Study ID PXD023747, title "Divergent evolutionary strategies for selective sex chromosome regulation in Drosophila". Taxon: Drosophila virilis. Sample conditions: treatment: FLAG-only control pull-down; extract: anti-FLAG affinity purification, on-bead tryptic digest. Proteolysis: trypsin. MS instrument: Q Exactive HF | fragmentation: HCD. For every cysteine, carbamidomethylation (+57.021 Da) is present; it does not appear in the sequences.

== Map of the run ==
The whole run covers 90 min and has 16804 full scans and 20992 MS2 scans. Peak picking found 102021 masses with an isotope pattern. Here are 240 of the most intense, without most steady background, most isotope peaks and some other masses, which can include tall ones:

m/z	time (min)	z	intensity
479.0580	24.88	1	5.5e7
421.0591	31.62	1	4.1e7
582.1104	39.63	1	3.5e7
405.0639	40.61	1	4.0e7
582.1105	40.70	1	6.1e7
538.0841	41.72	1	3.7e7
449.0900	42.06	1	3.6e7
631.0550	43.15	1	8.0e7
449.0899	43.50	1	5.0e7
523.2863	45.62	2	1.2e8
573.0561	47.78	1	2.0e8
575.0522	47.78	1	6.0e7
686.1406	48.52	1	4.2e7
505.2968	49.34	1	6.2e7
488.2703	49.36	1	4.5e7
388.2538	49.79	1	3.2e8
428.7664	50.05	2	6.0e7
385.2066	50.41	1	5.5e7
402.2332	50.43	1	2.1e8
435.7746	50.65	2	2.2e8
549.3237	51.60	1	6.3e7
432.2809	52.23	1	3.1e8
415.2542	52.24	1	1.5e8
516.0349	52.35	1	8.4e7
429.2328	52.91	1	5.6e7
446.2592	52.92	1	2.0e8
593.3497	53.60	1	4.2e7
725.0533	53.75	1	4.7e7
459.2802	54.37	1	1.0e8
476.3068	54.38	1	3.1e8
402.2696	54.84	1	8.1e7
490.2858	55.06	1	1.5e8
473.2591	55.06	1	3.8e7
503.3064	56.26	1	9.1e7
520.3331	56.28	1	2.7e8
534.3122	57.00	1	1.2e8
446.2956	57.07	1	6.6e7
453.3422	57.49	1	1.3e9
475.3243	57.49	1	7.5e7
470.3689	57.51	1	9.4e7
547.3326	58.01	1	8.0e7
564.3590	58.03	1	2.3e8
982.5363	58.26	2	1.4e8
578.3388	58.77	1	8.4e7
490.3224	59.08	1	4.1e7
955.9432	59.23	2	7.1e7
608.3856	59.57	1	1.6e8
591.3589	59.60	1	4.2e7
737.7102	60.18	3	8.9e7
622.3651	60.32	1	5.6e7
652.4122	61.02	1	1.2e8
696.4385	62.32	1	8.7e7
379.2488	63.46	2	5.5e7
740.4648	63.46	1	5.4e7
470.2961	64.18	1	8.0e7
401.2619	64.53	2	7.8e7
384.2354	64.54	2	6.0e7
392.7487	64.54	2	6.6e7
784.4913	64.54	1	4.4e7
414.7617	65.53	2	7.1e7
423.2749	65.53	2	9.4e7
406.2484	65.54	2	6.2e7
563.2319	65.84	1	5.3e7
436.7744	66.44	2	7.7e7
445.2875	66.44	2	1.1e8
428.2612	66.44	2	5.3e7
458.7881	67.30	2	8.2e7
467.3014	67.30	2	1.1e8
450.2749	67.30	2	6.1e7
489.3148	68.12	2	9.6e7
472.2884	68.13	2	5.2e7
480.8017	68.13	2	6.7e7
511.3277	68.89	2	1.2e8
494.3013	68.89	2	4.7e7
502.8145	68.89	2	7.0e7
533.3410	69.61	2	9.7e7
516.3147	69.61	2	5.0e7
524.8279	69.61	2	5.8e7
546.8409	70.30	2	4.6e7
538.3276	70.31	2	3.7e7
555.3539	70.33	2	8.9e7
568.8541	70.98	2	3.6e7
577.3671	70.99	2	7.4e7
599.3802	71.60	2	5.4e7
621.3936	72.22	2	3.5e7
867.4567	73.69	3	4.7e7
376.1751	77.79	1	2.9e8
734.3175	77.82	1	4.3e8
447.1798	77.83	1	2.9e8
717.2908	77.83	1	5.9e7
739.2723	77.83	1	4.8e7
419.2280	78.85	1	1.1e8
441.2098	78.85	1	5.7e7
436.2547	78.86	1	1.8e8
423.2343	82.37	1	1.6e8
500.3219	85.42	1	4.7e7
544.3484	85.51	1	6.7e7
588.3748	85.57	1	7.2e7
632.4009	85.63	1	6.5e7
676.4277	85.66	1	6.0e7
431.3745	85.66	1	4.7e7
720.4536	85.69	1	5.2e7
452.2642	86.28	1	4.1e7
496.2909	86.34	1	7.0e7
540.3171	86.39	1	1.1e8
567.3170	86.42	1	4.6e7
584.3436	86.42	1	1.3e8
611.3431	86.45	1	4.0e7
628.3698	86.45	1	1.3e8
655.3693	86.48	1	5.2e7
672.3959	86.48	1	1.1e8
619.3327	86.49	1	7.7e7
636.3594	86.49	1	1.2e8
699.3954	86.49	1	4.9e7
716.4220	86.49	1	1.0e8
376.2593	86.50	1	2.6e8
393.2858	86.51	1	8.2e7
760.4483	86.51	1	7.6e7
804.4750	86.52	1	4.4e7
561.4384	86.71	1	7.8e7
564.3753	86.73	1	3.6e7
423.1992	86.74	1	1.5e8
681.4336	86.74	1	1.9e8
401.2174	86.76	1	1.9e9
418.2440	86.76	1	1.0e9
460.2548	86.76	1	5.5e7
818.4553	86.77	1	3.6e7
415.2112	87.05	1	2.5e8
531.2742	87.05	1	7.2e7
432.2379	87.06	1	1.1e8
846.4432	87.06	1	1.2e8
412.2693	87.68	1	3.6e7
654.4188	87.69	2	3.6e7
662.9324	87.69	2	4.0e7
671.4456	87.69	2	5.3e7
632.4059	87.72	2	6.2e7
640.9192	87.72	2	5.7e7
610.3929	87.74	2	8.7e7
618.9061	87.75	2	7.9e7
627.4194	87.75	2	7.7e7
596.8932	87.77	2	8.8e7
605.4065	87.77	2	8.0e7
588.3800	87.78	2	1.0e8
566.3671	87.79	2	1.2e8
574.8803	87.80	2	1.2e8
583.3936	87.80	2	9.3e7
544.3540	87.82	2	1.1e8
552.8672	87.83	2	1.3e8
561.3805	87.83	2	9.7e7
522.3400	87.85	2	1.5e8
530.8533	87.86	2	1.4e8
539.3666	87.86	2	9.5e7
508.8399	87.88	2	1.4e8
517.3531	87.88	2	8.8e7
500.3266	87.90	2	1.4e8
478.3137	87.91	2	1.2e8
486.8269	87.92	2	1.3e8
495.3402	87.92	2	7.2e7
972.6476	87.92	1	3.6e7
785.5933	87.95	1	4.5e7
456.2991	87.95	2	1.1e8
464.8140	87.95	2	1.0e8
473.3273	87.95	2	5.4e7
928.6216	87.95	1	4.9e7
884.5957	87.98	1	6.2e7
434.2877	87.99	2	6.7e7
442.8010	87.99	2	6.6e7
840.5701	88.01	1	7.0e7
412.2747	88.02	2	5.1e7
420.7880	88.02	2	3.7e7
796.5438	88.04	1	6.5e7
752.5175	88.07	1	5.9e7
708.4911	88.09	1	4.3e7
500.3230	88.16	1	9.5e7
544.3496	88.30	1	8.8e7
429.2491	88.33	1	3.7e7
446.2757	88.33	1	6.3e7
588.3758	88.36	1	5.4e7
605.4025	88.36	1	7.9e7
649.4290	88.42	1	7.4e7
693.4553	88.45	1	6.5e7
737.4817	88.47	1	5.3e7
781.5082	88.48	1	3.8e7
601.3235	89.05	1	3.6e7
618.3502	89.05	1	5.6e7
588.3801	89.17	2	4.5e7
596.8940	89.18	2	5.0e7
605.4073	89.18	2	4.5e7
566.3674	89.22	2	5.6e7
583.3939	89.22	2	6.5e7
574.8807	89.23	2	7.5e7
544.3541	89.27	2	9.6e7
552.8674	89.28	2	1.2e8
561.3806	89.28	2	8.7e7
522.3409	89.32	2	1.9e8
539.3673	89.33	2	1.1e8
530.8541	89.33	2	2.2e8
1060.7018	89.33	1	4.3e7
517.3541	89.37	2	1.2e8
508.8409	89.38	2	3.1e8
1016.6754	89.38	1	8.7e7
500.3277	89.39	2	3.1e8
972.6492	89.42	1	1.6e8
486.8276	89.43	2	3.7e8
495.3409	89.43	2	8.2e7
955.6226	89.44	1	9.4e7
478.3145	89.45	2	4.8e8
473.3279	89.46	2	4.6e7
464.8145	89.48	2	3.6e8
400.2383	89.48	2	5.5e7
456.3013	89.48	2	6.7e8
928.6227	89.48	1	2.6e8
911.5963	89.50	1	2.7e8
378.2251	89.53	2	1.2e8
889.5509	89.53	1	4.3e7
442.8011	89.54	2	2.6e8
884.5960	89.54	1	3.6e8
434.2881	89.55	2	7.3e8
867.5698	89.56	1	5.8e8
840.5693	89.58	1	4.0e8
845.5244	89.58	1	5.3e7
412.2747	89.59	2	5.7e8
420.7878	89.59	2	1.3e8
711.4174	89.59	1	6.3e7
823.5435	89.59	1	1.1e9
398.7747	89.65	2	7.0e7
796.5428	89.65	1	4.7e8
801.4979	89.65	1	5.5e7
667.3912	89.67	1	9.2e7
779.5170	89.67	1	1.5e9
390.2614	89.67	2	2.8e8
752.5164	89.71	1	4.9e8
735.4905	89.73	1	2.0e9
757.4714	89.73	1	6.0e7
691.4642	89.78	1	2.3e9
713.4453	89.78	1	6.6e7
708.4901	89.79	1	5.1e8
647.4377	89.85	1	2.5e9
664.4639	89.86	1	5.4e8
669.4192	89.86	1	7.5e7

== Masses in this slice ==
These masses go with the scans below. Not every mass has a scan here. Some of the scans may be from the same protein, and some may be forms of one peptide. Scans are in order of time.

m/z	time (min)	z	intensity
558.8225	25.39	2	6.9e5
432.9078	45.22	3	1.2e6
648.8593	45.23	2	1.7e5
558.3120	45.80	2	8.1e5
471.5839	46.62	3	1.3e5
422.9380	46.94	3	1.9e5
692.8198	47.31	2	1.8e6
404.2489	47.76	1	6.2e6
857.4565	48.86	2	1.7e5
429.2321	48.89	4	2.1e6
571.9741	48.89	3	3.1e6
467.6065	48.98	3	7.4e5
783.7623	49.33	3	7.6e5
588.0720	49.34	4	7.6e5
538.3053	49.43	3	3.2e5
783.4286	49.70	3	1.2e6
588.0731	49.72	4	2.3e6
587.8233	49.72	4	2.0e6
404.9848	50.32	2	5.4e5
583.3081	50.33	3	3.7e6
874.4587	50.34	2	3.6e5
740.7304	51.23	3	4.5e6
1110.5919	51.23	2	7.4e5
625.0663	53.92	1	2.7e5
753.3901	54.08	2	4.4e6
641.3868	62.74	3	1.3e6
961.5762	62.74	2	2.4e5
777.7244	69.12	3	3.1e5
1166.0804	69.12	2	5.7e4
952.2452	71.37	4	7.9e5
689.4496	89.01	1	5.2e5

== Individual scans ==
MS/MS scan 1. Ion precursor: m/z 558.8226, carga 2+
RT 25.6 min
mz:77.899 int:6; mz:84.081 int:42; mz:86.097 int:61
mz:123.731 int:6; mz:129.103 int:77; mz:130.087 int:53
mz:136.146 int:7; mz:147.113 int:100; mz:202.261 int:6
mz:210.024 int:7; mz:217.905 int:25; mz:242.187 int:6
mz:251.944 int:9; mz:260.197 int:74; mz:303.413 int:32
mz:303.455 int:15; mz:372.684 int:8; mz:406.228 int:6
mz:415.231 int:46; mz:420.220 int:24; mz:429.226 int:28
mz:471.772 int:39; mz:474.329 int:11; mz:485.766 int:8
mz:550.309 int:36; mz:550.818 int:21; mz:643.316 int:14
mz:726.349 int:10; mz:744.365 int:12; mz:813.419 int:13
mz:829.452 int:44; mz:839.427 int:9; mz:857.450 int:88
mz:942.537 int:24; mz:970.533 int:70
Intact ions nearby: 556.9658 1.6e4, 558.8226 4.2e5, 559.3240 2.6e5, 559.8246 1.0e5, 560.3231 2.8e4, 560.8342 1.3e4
Top hit: NKRDETILK
Chance of being right: 65%
Other possibilities: n/a
Labelled peaks: y1 (147.113), b7 (857.450), y1-H2O (129.103), y2 (260.197), b8 (970.533), imm(L/I) (86.097), y1-NH3 (130.087), a7 (829.452), imm(K-NH3) (84.081), p-NH3^2 (550.309), b7^2 (429.226), b7-H2O^2 (420.220), a8 (942.537), b5 (643.316), b6 (744.365), y4 (474.329), b6-H2O (726.349), b8^2 (485.766), b6^2 (372.684), y2-H2O (242.187)

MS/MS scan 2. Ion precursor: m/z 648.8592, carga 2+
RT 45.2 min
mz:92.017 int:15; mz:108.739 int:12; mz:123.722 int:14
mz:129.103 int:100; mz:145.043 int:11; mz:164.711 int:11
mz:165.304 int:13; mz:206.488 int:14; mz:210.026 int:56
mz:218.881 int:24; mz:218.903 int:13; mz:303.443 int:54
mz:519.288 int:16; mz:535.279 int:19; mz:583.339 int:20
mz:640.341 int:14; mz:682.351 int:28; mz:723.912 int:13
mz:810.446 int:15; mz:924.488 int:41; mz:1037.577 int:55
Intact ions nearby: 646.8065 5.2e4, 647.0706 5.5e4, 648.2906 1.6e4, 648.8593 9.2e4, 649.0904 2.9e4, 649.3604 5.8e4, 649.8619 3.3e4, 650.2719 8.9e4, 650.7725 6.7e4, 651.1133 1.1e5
Top hit: MKLNKFVSSSR
Chance of being right: 99%
Other possibilities: n/a
Labelled peaks: y9 (1037.577), y8 (924.488), y6 (682.351), y10^2 (583.339), y5 (535.279), y9^2 (519.288), y7 (810.446), p-NH3^2 (640.341)

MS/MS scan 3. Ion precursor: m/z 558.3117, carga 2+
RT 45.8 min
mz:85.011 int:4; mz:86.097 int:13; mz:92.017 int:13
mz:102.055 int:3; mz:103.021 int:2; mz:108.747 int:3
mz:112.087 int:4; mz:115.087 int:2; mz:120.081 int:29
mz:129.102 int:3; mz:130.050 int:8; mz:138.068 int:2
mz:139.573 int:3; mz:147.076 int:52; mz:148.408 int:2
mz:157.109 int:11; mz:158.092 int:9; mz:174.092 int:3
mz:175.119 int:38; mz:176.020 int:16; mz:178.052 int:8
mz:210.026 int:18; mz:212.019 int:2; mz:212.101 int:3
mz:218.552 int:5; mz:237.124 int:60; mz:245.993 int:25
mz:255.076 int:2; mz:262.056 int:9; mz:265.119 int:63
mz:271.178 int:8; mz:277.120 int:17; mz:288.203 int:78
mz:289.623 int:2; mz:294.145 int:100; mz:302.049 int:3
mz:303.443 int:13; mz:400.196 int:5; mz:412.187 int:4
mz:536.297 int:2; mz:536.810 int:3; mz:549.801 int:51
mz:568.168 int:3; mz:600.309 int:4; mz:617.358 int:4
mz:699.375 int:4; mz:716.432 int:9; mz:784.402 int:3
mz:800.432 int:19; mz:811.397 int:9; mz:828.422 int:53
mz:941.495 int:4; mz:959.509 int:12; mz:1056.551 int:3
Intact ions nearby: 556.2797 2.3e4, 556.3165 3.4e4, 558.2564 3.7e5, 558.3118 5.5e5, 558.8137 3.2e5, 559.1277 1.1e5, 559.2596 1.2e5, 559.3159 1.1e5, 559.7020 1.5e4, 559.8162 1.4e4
Top hit: RNEVTVELR
Chance of being right: 99%
Other possibilities: n/a
Labelled peaks: y2 (288.203), b7 (828.422), p-NH3^2 (549.801), y1 (175.119), imm(L/I) (86.097), y8 (959.509), y1-H2O (157.109), b7-NH3 (811.397), y1-NH3 (158.092), y6 (716.432), y2-NH3 (271.178), b3 (400.196), b8 (941.495), imm(R-NH3) (112.087), b6 (699.375), b5 (600.309), y5 (617.358), imm(E) (102.055)

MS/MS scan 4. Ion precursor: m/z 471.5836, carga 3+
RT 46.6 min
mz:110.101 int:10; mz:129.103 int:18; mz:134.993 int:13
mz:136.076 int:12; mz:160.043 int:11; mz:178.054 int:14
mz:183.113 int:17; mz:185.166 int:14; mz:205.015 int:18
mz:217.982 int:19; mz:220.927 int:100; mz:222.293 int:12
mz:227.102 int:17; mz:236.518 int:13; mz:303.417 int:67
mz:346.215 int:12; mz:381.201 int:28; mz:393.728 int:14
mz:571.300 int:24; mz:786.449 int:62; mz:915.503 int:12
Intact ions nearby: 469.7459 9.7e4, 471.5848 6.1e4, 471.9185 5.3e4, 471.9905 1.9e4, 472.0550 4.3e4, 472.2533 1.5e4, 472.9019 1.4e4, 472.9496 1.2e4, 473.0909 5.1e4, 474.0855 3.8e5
Top hit: LSAPEEPEVTKGR
Chance of being right: 90%
Other possibilities: n/a
Labelled peaks: y7 (786.449), y10^3 (381.201), y10^2 (571.300), b2-H2O (183.113), y7^2 (393.728), y8 (915.503)

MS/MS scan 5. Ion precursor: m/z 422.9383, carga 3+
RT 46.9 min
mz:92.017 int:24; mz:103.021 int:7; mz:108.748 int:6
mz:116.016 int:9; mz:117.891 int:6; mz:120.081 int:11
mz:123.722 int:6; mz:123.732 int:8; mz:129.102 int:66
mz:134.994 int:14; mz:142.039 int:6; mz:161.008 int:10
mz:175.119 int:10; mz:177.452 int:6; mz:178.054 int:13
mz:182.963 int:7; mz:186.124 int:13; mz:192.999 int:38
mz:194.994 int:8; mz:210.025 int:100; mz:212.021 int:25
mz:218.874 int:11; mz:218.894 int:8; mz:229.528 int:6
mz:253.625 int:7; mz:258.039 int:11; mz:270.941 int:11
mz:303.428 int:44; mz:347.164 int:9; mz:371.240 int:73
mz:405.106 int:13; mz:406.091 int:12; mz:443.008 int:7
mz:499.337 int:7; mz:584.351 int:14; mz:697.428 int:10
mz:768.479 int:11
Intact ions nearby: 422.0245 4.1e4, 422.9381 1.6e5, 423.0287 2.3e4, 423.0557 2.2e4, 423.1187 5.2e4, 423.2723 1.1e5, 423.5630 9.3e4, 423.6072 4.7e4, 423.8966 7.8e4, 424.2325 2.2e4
Top hit: TIRVNLAKPVR
Chance of being right: 99%
Other possibilities: n/a
Labelled peaks: b3 (371.240), b5 (584.351), b3^2 (186.124), b7 (768.479), b6 (697.428), y1 (175.119), y4 (499.337)

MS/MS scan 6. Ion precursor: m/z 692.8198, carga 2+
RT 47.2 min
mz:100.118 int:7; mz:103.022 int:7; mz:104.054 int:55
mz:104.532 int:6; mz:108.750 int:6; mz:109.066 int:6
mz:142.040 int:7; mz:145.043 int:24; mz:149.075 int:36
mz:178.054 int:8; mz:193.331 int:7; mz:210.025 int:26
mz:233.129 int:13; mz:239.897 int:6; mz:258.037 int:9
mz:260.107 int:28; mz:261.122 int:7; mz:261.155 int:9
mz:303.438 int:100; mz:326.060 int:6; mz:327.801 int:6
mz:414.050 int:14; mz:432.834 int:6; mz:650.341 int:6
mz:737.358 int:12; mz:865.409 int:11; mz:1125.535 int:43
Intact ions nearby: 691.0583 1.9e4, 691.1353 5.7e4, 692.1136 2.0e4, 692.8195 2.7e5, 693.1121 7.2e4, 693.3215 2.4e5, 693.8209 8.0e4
Top hit: MQPYQSGNFANK
Chance of being right: 90%
Other possibilities: n/a
Labelled peaks: imm(M) (104.054), y10 (1125.535), b2 (260.107), y7 (737.358), y8 (865.409), y2 (261.155)

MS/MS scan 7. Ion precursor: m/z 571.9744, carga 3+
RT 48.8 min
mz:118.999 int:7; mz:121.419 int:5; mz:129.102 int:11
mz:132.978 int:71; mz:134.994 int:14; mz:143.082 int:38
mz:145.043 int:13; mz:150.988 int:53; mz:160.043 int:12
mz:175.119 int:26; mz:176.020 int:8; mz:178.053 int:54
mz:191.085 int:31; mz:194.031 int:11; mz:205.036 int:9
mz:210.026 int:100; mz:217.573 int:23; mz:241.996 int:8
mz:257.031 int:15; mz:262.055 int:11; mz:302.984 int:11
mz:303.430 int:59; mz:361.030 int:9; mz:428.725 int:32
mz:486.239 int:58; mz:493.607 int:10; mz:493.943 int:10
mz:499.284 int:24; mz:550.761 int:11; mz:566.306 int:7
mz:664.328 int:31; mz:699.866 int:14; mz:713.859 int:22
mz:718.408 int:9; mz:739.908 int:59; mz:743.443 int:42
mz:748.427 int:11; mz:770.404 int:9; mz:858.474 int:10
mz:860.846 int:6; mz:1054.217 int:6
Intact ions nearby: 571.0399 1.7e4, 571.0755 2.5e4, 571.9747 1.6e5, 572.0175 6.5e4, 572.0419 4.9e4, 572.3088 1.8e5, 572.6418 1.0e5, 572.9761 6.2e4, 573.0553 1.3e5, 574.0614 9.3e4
Top hit: SMPIRRDDEVQVIR
Chance of being right: 99%
Other possibilities: n/a
Labelled peaks: y12-NH3^2 (739.908), b8^2 (486.239), y6 (743.443), b7^2 (428.725), a2 (191.085), b11^2 (664.328), y1 (175.119), y12^3 (499.284), b12^2 (713.859), b9^2 (550.761), y12^2 (748.427), y7 (858.474), b13^2 (770.404), p-NH3^3 (566.306)

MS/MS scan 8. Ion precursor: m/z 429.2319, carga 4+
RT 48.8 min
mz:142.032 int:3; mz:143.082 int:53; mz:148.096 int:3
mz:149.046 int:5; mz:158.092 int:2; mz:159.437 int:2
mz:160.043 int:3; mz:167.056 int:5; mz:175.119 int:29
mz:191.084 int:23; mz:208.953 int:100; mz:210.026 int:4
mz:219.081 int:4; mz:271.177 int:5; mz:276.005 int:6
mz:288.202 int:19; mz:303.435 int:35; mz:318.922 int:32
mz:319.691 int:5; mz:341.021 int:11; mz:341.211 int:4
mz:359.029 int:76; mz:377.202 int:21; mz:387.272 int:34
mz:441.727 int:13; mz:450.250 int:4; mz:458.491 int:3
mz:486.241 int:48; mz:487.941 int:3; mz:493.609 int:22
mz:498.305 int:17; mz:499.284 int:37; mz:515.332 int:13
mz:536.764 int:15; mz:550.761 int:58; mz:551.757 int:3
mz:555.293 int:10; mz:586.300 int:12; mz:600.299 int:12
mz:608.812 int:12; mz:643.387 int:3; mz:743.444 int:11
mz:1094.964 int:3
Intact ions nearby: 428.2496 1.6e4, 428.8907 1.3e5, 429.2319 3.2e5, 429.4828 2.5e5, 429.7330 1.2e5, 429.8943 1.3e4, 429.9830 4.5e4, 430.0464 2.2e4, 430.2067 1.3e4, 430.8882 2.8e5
Same neutral mass as scan 7, at another charge and at about the same time. Shared peaks include that scan's b8^2, b9^2, y1, y6 and y12^3.
Top hit: SMPIRRDDEVQVIR
Chance of being right: 99%
Other possibilities: n/a
Labelled peaks: b9^2 (550.761), b8^2 (486.241), y12^3 (499.284), y3 (387.272), y1 (175.119), a2 (191.084), y9^3 (377.202), y2 (288.202), y4-NH3 (498.305), y4 (515.332), b10^2 (600.299), y6 (743.444), y2-NH3 (271.177), b2 (219.081), y1-NH3 (158.092)

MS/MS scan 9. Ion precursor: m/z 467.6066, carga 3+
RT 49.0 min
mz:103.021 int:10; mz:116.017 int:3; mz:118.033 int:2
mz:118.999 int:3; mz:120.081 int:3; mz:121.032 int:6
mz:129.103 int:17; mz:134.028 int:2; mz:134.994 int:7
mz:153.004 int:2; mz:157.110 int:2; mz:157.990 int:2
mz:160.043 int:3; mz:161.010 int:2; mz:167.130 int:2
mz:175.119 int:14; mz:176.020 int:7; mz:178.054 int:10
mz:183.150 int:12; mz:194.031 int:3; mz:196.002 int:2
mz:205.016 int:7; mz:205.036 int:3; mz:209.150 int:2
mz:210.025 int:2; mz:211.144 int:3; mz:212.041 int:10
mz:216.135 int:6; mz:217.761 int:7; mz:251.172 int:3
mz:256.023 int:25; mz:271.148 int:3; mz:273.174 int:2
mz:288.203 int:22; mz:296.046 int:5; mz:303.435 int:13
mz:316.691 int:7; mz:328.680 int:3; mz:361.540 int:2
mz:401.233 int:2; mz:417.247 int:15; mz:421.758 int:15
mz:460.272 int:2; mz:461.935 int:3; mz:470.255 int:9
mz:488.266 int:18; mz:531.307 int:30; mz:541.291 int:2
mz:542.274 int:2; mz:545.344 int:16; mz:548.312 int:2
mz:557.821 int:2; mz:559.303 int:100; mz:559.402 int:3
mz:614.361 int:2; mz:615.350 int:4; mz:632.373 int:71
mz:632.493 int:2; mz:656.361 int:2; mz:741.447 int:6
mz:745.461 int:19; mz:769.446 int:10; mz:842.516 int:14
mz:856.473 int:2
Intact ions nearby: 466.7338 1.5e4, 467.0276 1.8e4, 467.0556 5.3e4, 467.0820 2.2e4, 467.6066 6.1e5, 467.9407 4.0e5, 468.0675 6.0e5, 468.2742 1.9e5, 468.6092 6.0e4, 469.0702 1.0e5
Top hit: RLMSAPLSKELR
Chance of being right: 99%
Other possibilities: n/a
Labelled peaks: b5 (559.303), y5 (632.373), a5 (531.307), y2 (288.203), y6 (745.461), b4 (488.266), y4 (545.344), y7^2 (421.758), y3 (417.247), y1 (175.119), y7 (842.516), internal PL-CO (183.150), b7 (769.446), b4-H2O (470.255), y5^2 (316.691), a7 (741.447), internal SK (216.135), y5-NH3 (615.350), b5-H2O^2 (271.148), p-NH3^3 (461.935), internal PL (211.144), b6^2 (328.680), y4^2 (273.174), y5-H2O (614.361), b8 (856.473), a4 (460.272), b3 (401.233), b6 (656.361), b5-NH3 (542.274), b5-H2O (541.291), y1-H2O (157.110)

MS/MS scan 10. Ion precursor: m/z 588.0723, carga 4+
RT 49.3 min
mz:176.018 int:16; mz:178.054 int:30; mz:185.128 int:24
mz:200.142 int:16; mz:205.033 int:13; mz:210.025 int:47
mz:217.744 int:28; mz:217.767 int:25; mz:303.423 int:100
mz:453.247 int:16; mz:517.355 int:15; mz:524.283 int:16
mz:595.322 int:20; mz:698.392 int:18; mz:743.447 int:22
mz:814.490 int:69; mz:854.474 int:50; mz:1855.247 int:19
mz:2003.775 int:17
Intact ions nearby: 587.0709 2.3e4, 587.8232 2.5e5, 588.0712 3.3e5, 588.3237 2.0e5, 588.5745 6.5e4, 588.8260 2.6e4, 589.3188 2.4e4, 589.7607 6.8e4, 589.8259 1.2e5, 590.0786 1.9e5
Top hit: LAQAAADPSKPDQQLAAVQAARK isolated at M+1
Chance of being right: 60%
Other possibilities: n/a
Labelled peaks: y8 (814.490), y16^2 (854.474), b2 (185.128), y7 (743.447), y13^2 (698.392)

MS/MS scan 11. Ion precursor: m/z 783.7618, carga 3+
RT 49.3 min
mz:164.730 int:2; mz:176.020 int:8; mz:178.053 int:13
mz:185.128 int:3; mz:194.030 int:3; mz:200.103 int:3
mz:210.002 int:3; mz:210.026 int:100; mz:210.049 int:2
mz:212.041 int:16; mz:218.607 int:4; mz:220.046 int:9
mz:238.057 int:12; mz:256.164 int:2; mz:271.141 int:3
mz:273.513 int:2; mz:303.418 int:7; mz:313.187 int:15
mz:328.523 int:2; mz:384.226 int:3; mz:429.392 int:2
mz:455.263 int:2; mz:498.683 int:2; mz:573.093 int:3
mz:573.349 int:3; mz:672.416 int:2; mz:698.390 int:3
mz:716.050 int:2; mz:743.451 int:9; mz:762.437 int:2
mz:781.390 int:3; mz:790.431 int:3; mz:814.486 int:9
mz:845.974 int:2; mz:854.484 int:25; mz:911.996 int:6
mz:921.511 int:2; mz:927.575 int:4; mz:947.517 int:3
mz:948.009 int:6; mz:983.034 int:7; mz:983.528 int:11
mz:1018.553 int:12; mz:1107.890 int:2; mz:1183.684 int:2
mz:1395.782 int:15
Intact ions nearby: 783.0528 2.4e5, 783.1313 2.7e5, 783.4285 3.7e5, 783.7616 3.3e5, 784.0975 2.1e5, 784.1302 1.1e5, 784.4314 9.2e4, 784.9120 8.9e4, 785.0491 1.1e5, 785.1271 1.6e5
Top hit: LAQAAADPSKPDQQLAAVQAARK isolated at M+1
Chance of being right: 99%
Other possibilities: n/a
Labelled peaks: y16^2 (854.484), b3 (313.187), y13 (1395.782), y20^2 (1018.553), y19^2 M+1 (983.528), y8 (814.486), y7 (743.451), y19^2 (983.034), y17^2 (911.996), y9 (927.575), b2 (185.128), y18^2 (947.517), y13^2 (698.390), b4 (384.226), y5 (573.349), internal AQA (271.141), y14^2 (762.437), y16-NH3^2 (845.974), y11 (1183.684), y6 (672.416), b5 (455.263), internal LAA (256.164)

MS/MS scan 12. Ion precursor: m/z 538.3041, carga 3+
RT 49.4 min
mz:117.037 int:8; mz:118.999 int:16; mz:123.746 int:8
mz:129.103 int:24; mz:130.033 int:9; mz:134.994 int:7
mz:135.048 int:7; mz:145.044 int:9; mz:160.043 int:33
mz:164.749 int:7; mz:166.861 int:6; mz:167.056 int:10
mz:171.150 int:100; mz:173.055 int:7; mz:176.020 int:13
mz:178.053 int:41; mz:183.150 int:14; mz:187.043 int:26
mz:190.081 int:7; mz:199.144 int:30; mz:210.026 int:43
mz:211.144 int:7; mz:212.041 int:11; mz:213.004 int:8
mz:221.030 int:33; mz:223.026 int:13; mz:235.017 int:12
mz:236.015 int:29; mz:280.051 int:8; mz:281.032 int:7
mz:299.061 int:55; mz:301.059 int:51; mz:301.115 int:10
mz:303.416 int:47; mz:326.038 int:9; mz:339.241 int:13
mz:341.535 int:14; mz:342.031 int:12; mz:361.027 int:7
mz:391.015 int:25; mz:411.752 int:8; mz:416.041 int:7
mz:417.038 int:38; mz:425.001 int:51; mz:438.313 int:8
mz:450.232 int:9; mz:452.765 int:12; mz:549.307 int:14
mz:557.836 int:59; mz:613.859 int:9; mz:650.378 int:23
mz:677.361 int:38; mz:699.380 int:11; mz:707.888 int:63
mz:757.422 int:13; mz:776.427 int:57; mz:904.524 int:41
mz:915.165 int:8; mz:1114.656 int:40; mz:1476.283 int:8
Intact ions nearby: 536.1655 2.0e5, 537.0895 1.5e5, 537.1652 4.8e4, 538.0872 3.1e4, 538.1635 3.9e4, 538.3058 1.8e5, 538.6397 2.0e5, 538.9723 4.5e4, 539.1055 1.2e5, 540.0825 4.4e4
Top hit: VVDGQPLKVQVSTSR
Chance of being right: 99%
Other possibilities: n/a
Labelled peaks: a2 (171.150), y13^2 (707.888), y10^2 (557.836), y7 (776.427), y8 (904.524), y10 (1114.656), y6 (677.361), b2 (199.144), y12^2 (650.378), y5 (549.307), y14^2 (757.422), internal PLK (339.241), y8^2 (452.765), y13-NH3^2 (699.380), internal DGQ (301.115), y4 (450.232)

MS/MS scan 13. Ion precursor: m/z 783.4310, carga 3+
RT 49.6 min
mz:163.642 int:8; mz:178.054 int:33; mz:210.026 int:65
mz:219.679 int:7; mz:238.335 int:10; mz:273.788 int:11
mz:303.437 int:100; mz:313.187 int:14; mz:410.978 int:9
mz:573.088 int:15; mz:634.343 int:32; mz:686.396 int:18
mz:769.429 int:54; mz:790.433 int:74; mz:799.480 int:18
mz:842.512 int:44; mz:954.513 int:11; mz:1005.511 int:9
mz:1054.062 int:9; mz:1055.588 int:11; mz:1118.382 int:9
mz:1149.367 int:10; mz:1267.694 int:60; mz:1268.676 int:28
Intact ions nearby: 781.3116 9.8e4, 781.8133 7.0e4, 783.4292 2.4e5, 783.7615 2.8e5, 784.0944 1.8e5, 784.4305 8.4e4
Top hit: KLAQAAADPSKPDQQLAAVQAAR
Chance of being right: 90%
Other possibilities: n/a
Labelled peaks: y15^2 (790.433), y12 (1267.694), b8 (769.429), y12^2 (634.343), y8 (799.480), y7 (686.396), internal LAQ (313.187), y10 (1055.588), y19^2 (954.513), y21^2 (1054.062)

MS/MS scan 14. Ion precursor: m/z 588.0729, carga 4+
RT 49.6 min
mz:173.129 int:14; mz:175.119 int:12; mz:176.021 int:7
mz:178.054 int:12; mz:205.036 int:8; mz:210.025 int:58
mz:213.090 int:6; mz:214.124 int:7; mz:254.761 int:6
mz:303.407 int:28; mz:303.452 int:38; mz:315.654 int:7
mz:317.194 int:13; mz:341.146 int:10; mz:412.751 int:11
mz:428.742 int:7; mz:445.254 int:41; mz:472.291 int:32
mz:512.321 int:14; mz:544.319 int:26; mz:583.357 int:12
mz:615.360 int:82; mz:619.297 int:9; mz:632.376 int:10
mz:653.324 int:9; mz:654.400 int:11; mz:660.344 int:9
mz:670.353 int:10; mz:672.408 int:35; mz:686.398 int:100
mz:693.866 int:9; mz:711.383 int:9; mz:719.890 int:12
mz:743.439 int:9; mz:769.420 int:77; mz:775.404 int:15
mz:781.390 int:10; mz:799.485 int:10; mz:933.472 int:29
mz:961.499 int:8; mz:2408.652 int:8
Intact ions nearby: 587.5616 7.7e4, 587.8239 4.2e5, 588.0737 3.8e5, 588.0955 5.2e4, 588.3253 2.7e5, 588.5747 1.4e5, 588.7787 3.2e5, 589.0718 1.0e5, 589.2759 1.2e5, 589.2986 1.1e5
Top hit: KLAQAAADPSKPDQQLAAVQAAR isolated at M+1
Chance of being right: 99%
Other possibilities: n/a
Labelled peaks: y7 (686.398), y6 (615.360), b8 (769.420), y4 (445.254), y5 (544.319), b15^2 (775.404), b5 (512.321), y3 (317.194), y1 (175.119), b6 (583.357), b7 (654.400), internal PDQ (341.146), y8 (799.485), internal PSKPDQ (653.324), b14^2 (711.383), internal DP (213.090)

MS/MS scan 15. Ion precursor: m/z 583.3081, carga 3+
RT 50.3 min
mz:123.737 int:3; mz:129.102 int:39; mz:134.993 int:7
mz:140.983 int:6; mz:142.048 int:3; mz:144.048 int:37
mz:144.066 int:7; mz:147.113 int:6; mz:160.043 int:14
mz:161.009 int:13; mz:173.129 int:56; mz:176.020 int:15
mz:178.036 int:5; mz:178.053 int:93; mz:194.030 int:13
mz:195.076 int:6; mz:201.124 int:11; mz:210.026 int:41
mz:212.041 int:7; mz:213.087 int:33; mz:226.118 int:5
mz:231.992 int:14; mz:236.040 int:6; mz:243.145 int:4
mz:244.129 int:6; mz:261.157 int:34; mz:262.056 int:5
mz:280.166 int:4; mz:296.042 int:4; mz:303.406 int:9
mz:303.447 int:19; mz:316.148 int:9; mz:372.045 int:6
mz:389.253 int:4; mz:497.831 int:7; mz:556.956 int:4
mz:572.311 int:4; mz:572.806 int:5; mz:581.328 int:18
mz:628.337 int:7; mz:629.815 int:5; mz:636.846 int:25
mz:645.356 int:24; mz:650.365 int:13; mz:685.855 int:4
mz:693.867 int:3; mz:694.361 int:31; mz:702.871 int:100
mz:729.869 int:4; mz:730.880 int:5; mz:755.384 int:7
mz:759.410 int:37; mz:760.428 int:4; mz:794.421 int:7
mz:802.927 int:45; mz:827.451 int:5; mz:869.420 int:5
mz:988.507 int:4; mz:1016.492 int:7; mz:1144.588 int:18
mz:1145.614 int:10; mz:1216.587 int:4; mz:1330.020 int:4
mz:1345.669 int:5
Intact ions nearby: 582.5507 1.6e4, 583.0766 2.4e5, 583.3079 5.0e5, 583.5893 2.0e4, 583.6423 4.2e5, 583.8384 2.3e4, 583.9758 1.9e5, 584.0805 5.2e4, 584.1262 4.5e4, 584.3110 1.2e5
Top hit: [Acetyl]-TSLDQNRLQNFKNK
Chance of being right: 99%
Other possibilities: n/a
Labelled peaks: y11^2 (702.871), internal SL-CO (173.129), y13^2 (802.927), y1-H2O (129.102), y12^2 (759.410), y2 (261.157), b2-H2O (213.087), y11-NH3^2 (694.361), y10-NH3^2 (636.846), y10^2 (645.356), y9^2 (581.328), y5 (650.365), internal SL (201.124), internal SLD (316.148), y13-NH3^2 (794.421), b1 (144.066), y2-NH3 (244.129), y1 (147.113), y3 (389.253), y2-H2O (243.145), y11-H2O^2 (693.867)

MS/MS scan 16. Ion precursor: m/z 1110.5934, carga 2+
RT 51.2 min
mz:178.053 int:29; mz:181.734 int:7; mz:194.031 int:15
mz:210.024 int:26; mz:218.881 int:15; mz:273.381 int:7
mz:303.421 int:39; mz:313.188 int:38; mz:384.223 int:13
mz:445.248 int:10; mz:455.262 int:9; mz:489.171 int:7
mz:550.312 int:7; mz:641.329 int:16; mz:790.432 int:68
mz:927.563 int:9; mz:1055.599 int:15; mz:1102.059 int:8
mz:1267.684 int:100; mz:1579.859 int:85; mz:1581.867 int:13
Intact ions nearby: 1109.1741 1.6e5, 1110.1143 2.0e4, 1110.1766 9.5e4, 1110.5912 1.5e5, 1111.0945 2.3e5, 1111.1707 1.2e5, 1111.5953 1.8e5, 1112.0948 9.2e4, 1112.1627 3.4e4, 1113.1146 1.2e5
Against scan 13, the neutral mass is about 128.10 Da lighter. Recurring here: that scan's y10, y12 and y15^2. Shifted by that mass: that scan's b8 to 641.329 (b7 here).
Top hit: LAQAAADPSKPDQQLAAVQAAR
Chance of being right: 90%
Other possibilities: n/a
Labelled peaks: y12 (1267.684), y15 (1579.859), y15^2 (790.432), b3 (313.188), b7 (641.329), y10 (1055.599), b4 (384.223), y4 (445.248), b5 (455.262)

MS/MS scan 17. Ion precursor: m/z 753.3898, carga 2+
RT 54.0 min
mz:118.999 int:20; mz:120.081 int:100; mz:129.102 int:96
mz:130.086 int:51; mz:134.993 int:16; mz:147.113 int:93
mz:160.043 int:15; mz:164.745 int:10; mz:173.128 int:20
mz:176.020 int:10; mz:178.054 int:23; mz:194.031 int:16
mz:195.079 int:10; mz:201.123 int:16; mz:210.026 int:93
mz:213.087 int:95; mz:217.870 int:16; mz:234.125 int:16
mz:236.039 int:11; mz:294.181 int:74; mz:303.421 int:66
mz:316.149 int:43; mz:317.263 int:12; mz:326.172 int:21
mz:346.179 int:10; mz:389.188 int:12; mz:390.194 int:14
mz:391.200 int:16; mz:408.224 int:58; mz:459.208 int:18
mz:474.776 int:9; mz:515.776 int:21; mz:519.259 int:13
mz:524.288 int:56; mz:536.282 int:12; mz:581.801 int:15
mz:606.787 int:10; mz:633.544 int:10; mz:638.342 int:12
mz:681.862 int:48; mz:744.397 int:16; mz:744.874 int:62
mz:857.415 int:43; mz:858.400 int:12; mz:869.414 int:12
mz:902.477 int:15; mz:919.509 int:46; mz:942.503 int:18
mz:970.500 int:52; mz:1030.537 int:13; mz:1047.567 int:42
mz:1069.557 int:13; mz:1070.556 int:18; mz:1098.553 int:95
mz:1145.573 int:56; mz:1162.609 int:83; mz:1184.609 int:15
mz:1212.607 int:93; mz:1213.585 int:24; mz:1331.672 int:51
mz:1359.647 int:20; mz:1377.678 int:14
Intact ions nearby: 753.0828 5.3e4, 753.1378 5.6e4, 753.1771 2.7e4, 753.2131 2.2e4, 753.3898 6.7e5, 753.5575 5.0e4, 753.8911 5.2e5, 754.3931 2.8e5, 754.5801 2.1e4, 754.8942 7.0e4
Compared with scan 15, this peptide measures about 242.14 Da lighter. Recurring here: scan 15's y1. Shifted by that mass, divided by the ion's charge: that scan's y5 to 408.224 (y3 here), y10^2 to 524.288 (y8^2 here), y11^2 to 581.801 (y9^2 here), y12^2 to 638.342 (y10^2 here), y13^2 to 681.862 (y11^2 here).
Top hit: [Acetyl]-TSLDQNRLQNFK
Chance of being right: 99%
Other possibilities: n/a
Labelled peaks: imm(F) (120.081), y1-H2O (129.102), b9 (1098.553), b2-H2O (213.087), y1 (147.113), y2 (294.181), p-NH3^2 (744.874), y3 (408.224), y9-NH3 (1145.573), y8^2 (524.288), b8 (970.500), y1-NH3 (130.086), y11^2 (681.862), y7 (919.509), b7 (857.415), internal SLD (316.149), y8 (1047.567), y8-NH3^2 (515.776), b3-H2O (326.172), internal SL-CO (173.128), a9 (1070.556), a8 (942.503), b4 (459.208), internal SL (201.123), y3-NH3 (391.200), y9^2 (581.801), y7-NH3 (902.477), y8-NH3 (1030.537), y4-NH3 (519.259), y4 (536.282), y10^2 (638.342)

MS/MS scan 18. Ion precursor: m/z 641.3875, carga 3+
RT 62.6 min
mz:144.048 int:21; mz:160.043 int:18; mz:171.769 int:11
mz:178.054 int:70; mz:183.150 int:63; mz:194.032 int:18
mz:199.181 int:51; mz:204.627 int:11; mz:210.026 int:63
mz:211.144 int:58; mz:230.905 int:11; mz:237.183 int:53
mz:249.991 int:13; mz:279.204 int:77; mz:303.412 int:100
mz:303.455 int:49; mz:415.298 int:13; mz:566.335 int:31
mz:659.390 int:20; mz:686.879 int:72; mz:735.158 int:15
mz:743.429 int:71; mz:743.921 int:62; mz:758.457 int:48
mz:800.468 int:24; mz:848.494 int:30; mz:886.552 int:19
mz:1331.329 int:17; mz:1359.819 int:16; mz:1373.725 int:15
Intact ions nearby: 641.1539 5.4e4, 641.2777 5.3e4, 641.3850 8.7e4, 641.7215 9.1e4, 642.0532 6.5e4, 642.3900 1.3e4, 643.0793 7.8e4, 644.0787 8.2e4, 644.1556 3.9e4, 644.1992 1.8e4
Top hit: LIPLLGNSEVKVQTAALR
Chance of being right: 90%
Other possibilities: n/a
Labelled peaks: y13^2 (686.879), y14^2 (743.429), a2 (199.181), y7 (758.457), y16^2 (848.494), y6 (659.390), y8 (886.552)

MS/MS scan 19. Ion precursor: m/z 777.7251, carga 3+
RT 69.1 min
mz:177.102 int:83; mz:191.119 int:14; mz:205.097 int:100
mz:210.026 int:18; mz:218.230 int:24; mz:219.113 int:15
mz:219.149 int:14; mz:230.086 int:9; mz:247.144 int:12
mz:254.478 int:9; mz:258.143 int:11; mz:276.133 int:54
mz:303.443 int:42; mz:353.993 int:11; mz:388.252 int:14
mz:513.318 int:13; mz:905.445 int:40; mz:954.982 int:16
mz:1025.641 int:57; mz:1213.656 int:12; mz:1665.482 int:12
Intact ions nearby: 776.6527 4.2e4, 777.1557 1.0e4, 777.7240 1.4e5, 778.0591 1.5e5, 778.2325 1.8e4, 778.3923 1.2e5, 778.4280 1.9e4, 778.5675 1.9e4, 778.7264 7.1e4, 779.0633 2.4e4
Top hit: GFAFVEFDDYDPVDKVVLQK
Chance of being right: 90%
Other possibilities: n/a
Labelled peaks: b2 (205.097), a2 (177.102), y9 (1025.641), b3 (276.133), y15^2 (905.445), y16^2 (954.982), internal FA (219.113), internal FV-CO (219.149), y3 (388.252), internal FA-CO (191.119), y9^2 (513.318), internal FV (247.144), y2-NH3 (258.143)

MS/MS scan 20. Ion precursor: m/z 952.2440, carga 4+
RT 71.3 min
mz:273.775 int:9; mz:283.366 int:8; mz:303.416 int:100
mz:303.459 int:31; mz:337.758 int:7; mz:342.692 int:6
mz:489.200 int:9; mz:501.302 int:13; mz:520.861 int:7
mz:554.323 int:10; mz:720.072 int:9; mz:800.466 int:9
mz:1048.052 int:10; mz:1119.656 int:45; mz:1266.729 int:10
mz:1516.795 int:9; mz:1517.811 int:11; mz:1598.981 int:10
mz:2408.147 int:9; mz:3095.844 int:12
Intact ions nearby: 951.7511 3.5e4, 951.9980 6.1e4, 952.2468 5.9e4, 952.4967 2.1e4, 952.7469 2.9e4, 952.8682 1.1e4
Top hit: AVGNIVTGSDEQTQVVLNYDALSYFPALLSHPKEK isolated at M+2
Chance of being right: 50%
Other possibilities: n/a
Labelled peaks: y10 (1119.656), y4 (501.302), y13 M+1 (1517.811), y11 (1266.729), b6 (554.323), y13 (1516.795)

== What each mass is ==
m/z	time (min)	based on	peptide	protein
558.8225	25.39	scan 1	NKRDETILK (uncertain)	Importin subunit alpha (B4M4B9), if the peptide is right
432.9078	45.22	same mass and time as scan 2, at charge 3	MKLNKFVSSSR	KOW domain-containing protein (B4LD51)
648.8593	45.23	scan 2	MKLNKFVSSSR	KOW domain-containing protein (B4LD51)
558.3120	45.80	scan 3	RNEVTVELR	Importin subunit alpha (B4M4B9)
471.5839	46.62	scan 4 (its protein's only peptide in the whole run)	LSAPEEPEVTKGR	DNA-(apurinic or apyrimidinic site) endonuclease (A0A0Q9VYQ0) (rests on one peptide)
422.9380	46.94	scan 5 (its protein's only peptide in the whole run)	TIRVNLAKPVR	Peptidyl-prolyl cis-trans isomerase E (B4LM65) (rests on one peptide)
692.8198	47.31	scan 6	MQPYQSGNFANK	Uncharacterized protein, isoform A (B4LWP1)
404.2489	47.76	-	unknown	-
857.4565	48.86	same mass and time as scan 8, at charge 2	SMPIRRDDEVQVIR	KOW domain-containing protein (B4LD51)
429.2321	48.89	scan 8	SMPIRRDDEVQVIR	KOW domain-containing protein (B4LD51)
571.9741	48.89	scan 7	SMPIRRDDEVQVIR	KOW domain-containing protein (B4LD51)
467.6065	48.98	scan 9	RLMSAPLSKELR	KOW domain-containing protein (B4LD51)
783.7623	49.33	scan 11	LAQAAADPSKPDQQLAAVQAARK isolated at M+1	Importin subunit alpha (B4M4B9)
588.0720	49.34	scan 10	LAQAAADPSKPDQQLAAVQAARK isolated at M+1 (uncertain)	Importin subunit alpha (B4M4B9), if the peptide is right
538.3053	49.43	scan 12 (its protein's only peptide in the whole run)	VVDGQPLKVQVSTSR	RNA-binding protein lark (A0A0Q9WRU6) (rests on one peptide)
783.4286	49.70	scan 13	KLAQAAADPSKPDQQLAAVQAAR	Importin subunit alpha (B4M4B9)
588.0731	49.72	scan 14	KLAQAAADPSKPDQQLAAVQAAR isolated at M+1	Importin subunit alpha (B4M4B9)
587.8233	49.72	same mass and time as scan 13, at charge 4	KLAQAAADPSKPDQQLAAVQAAR	Importin subunit alpha (B4M4B9)
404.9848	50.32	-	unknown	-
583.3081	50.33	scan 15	[Acetyl]-TSLDQNRLQNFKNK	Importin subunit alpha (B4M4B9)
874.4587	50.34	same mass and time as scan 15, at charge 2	[Acetyl]-TSLDQNRLQNFKNK	Importin subunit alpha (B4M4B9)
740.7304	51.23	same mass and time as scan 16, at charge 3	LAQAAADPSKPDQQLAAVQAAR	Importin subunit alpha (B4M4B9)
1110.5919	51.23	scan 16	LAQAAADPSKPDQQLAAVQAAR	Importin subunit alpha (B4M4B9)
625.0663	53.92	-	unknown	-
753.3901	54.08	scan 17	[Acetyl]-TSLDQNRLQNFK	Importin subunit alpha (B4M4B9)
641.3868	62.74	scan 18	LIPLLGNSEVKVQTAALR	Importin subunit alpha (B4M4B9)
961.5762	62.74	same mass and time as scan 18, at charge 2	LIPLLGNSEVKVQTAALR	Importin subunit alpha (B4M4B9)
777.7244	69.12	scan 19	GFAFVEFDDYDPVDKVVLQK	Uncharacterized protein, isoform A (B4LWP1)
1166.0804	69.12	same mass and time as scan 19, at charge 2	GFAFVEFDDYDPVDKVVLQK	Uncharacterized protein, isoform A (B4LWP1)
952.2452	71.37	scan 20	AVGNIVTGSDEQTQVVLNYDALSYFPALLSHPKEK isolated at M+2 (uncertain)	Importin subunit alpha (B4M4B9), if the peptide is right
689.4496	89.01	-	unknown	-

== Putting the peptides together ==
- Scans 2, 7, 8 and 9: 3 peptides of KOW domain-containing protein (Dvir\GJ11849, B4LD51). These scans cover residues 1-11, 28-39 and 46-59 of its 149 residues.
- Scans 3, 11, 13, 14, 15, 16, 17 and 18: 7 peptides of Importin subunit alpha (Dvir\GJ10266, B4M4B9). These scans cover residues 2-15, 26-34, 69-92 and 284-301 of its 513 residues. Scans 1, 10 and 20 may belong here too.
- Scans 6 and 19: 2 peptides of Uncharacterized protein, isoform A (Dvir\GJ22934, B4LWP1). These scans cover residues 160-179 and 318-329 of its 355 residues.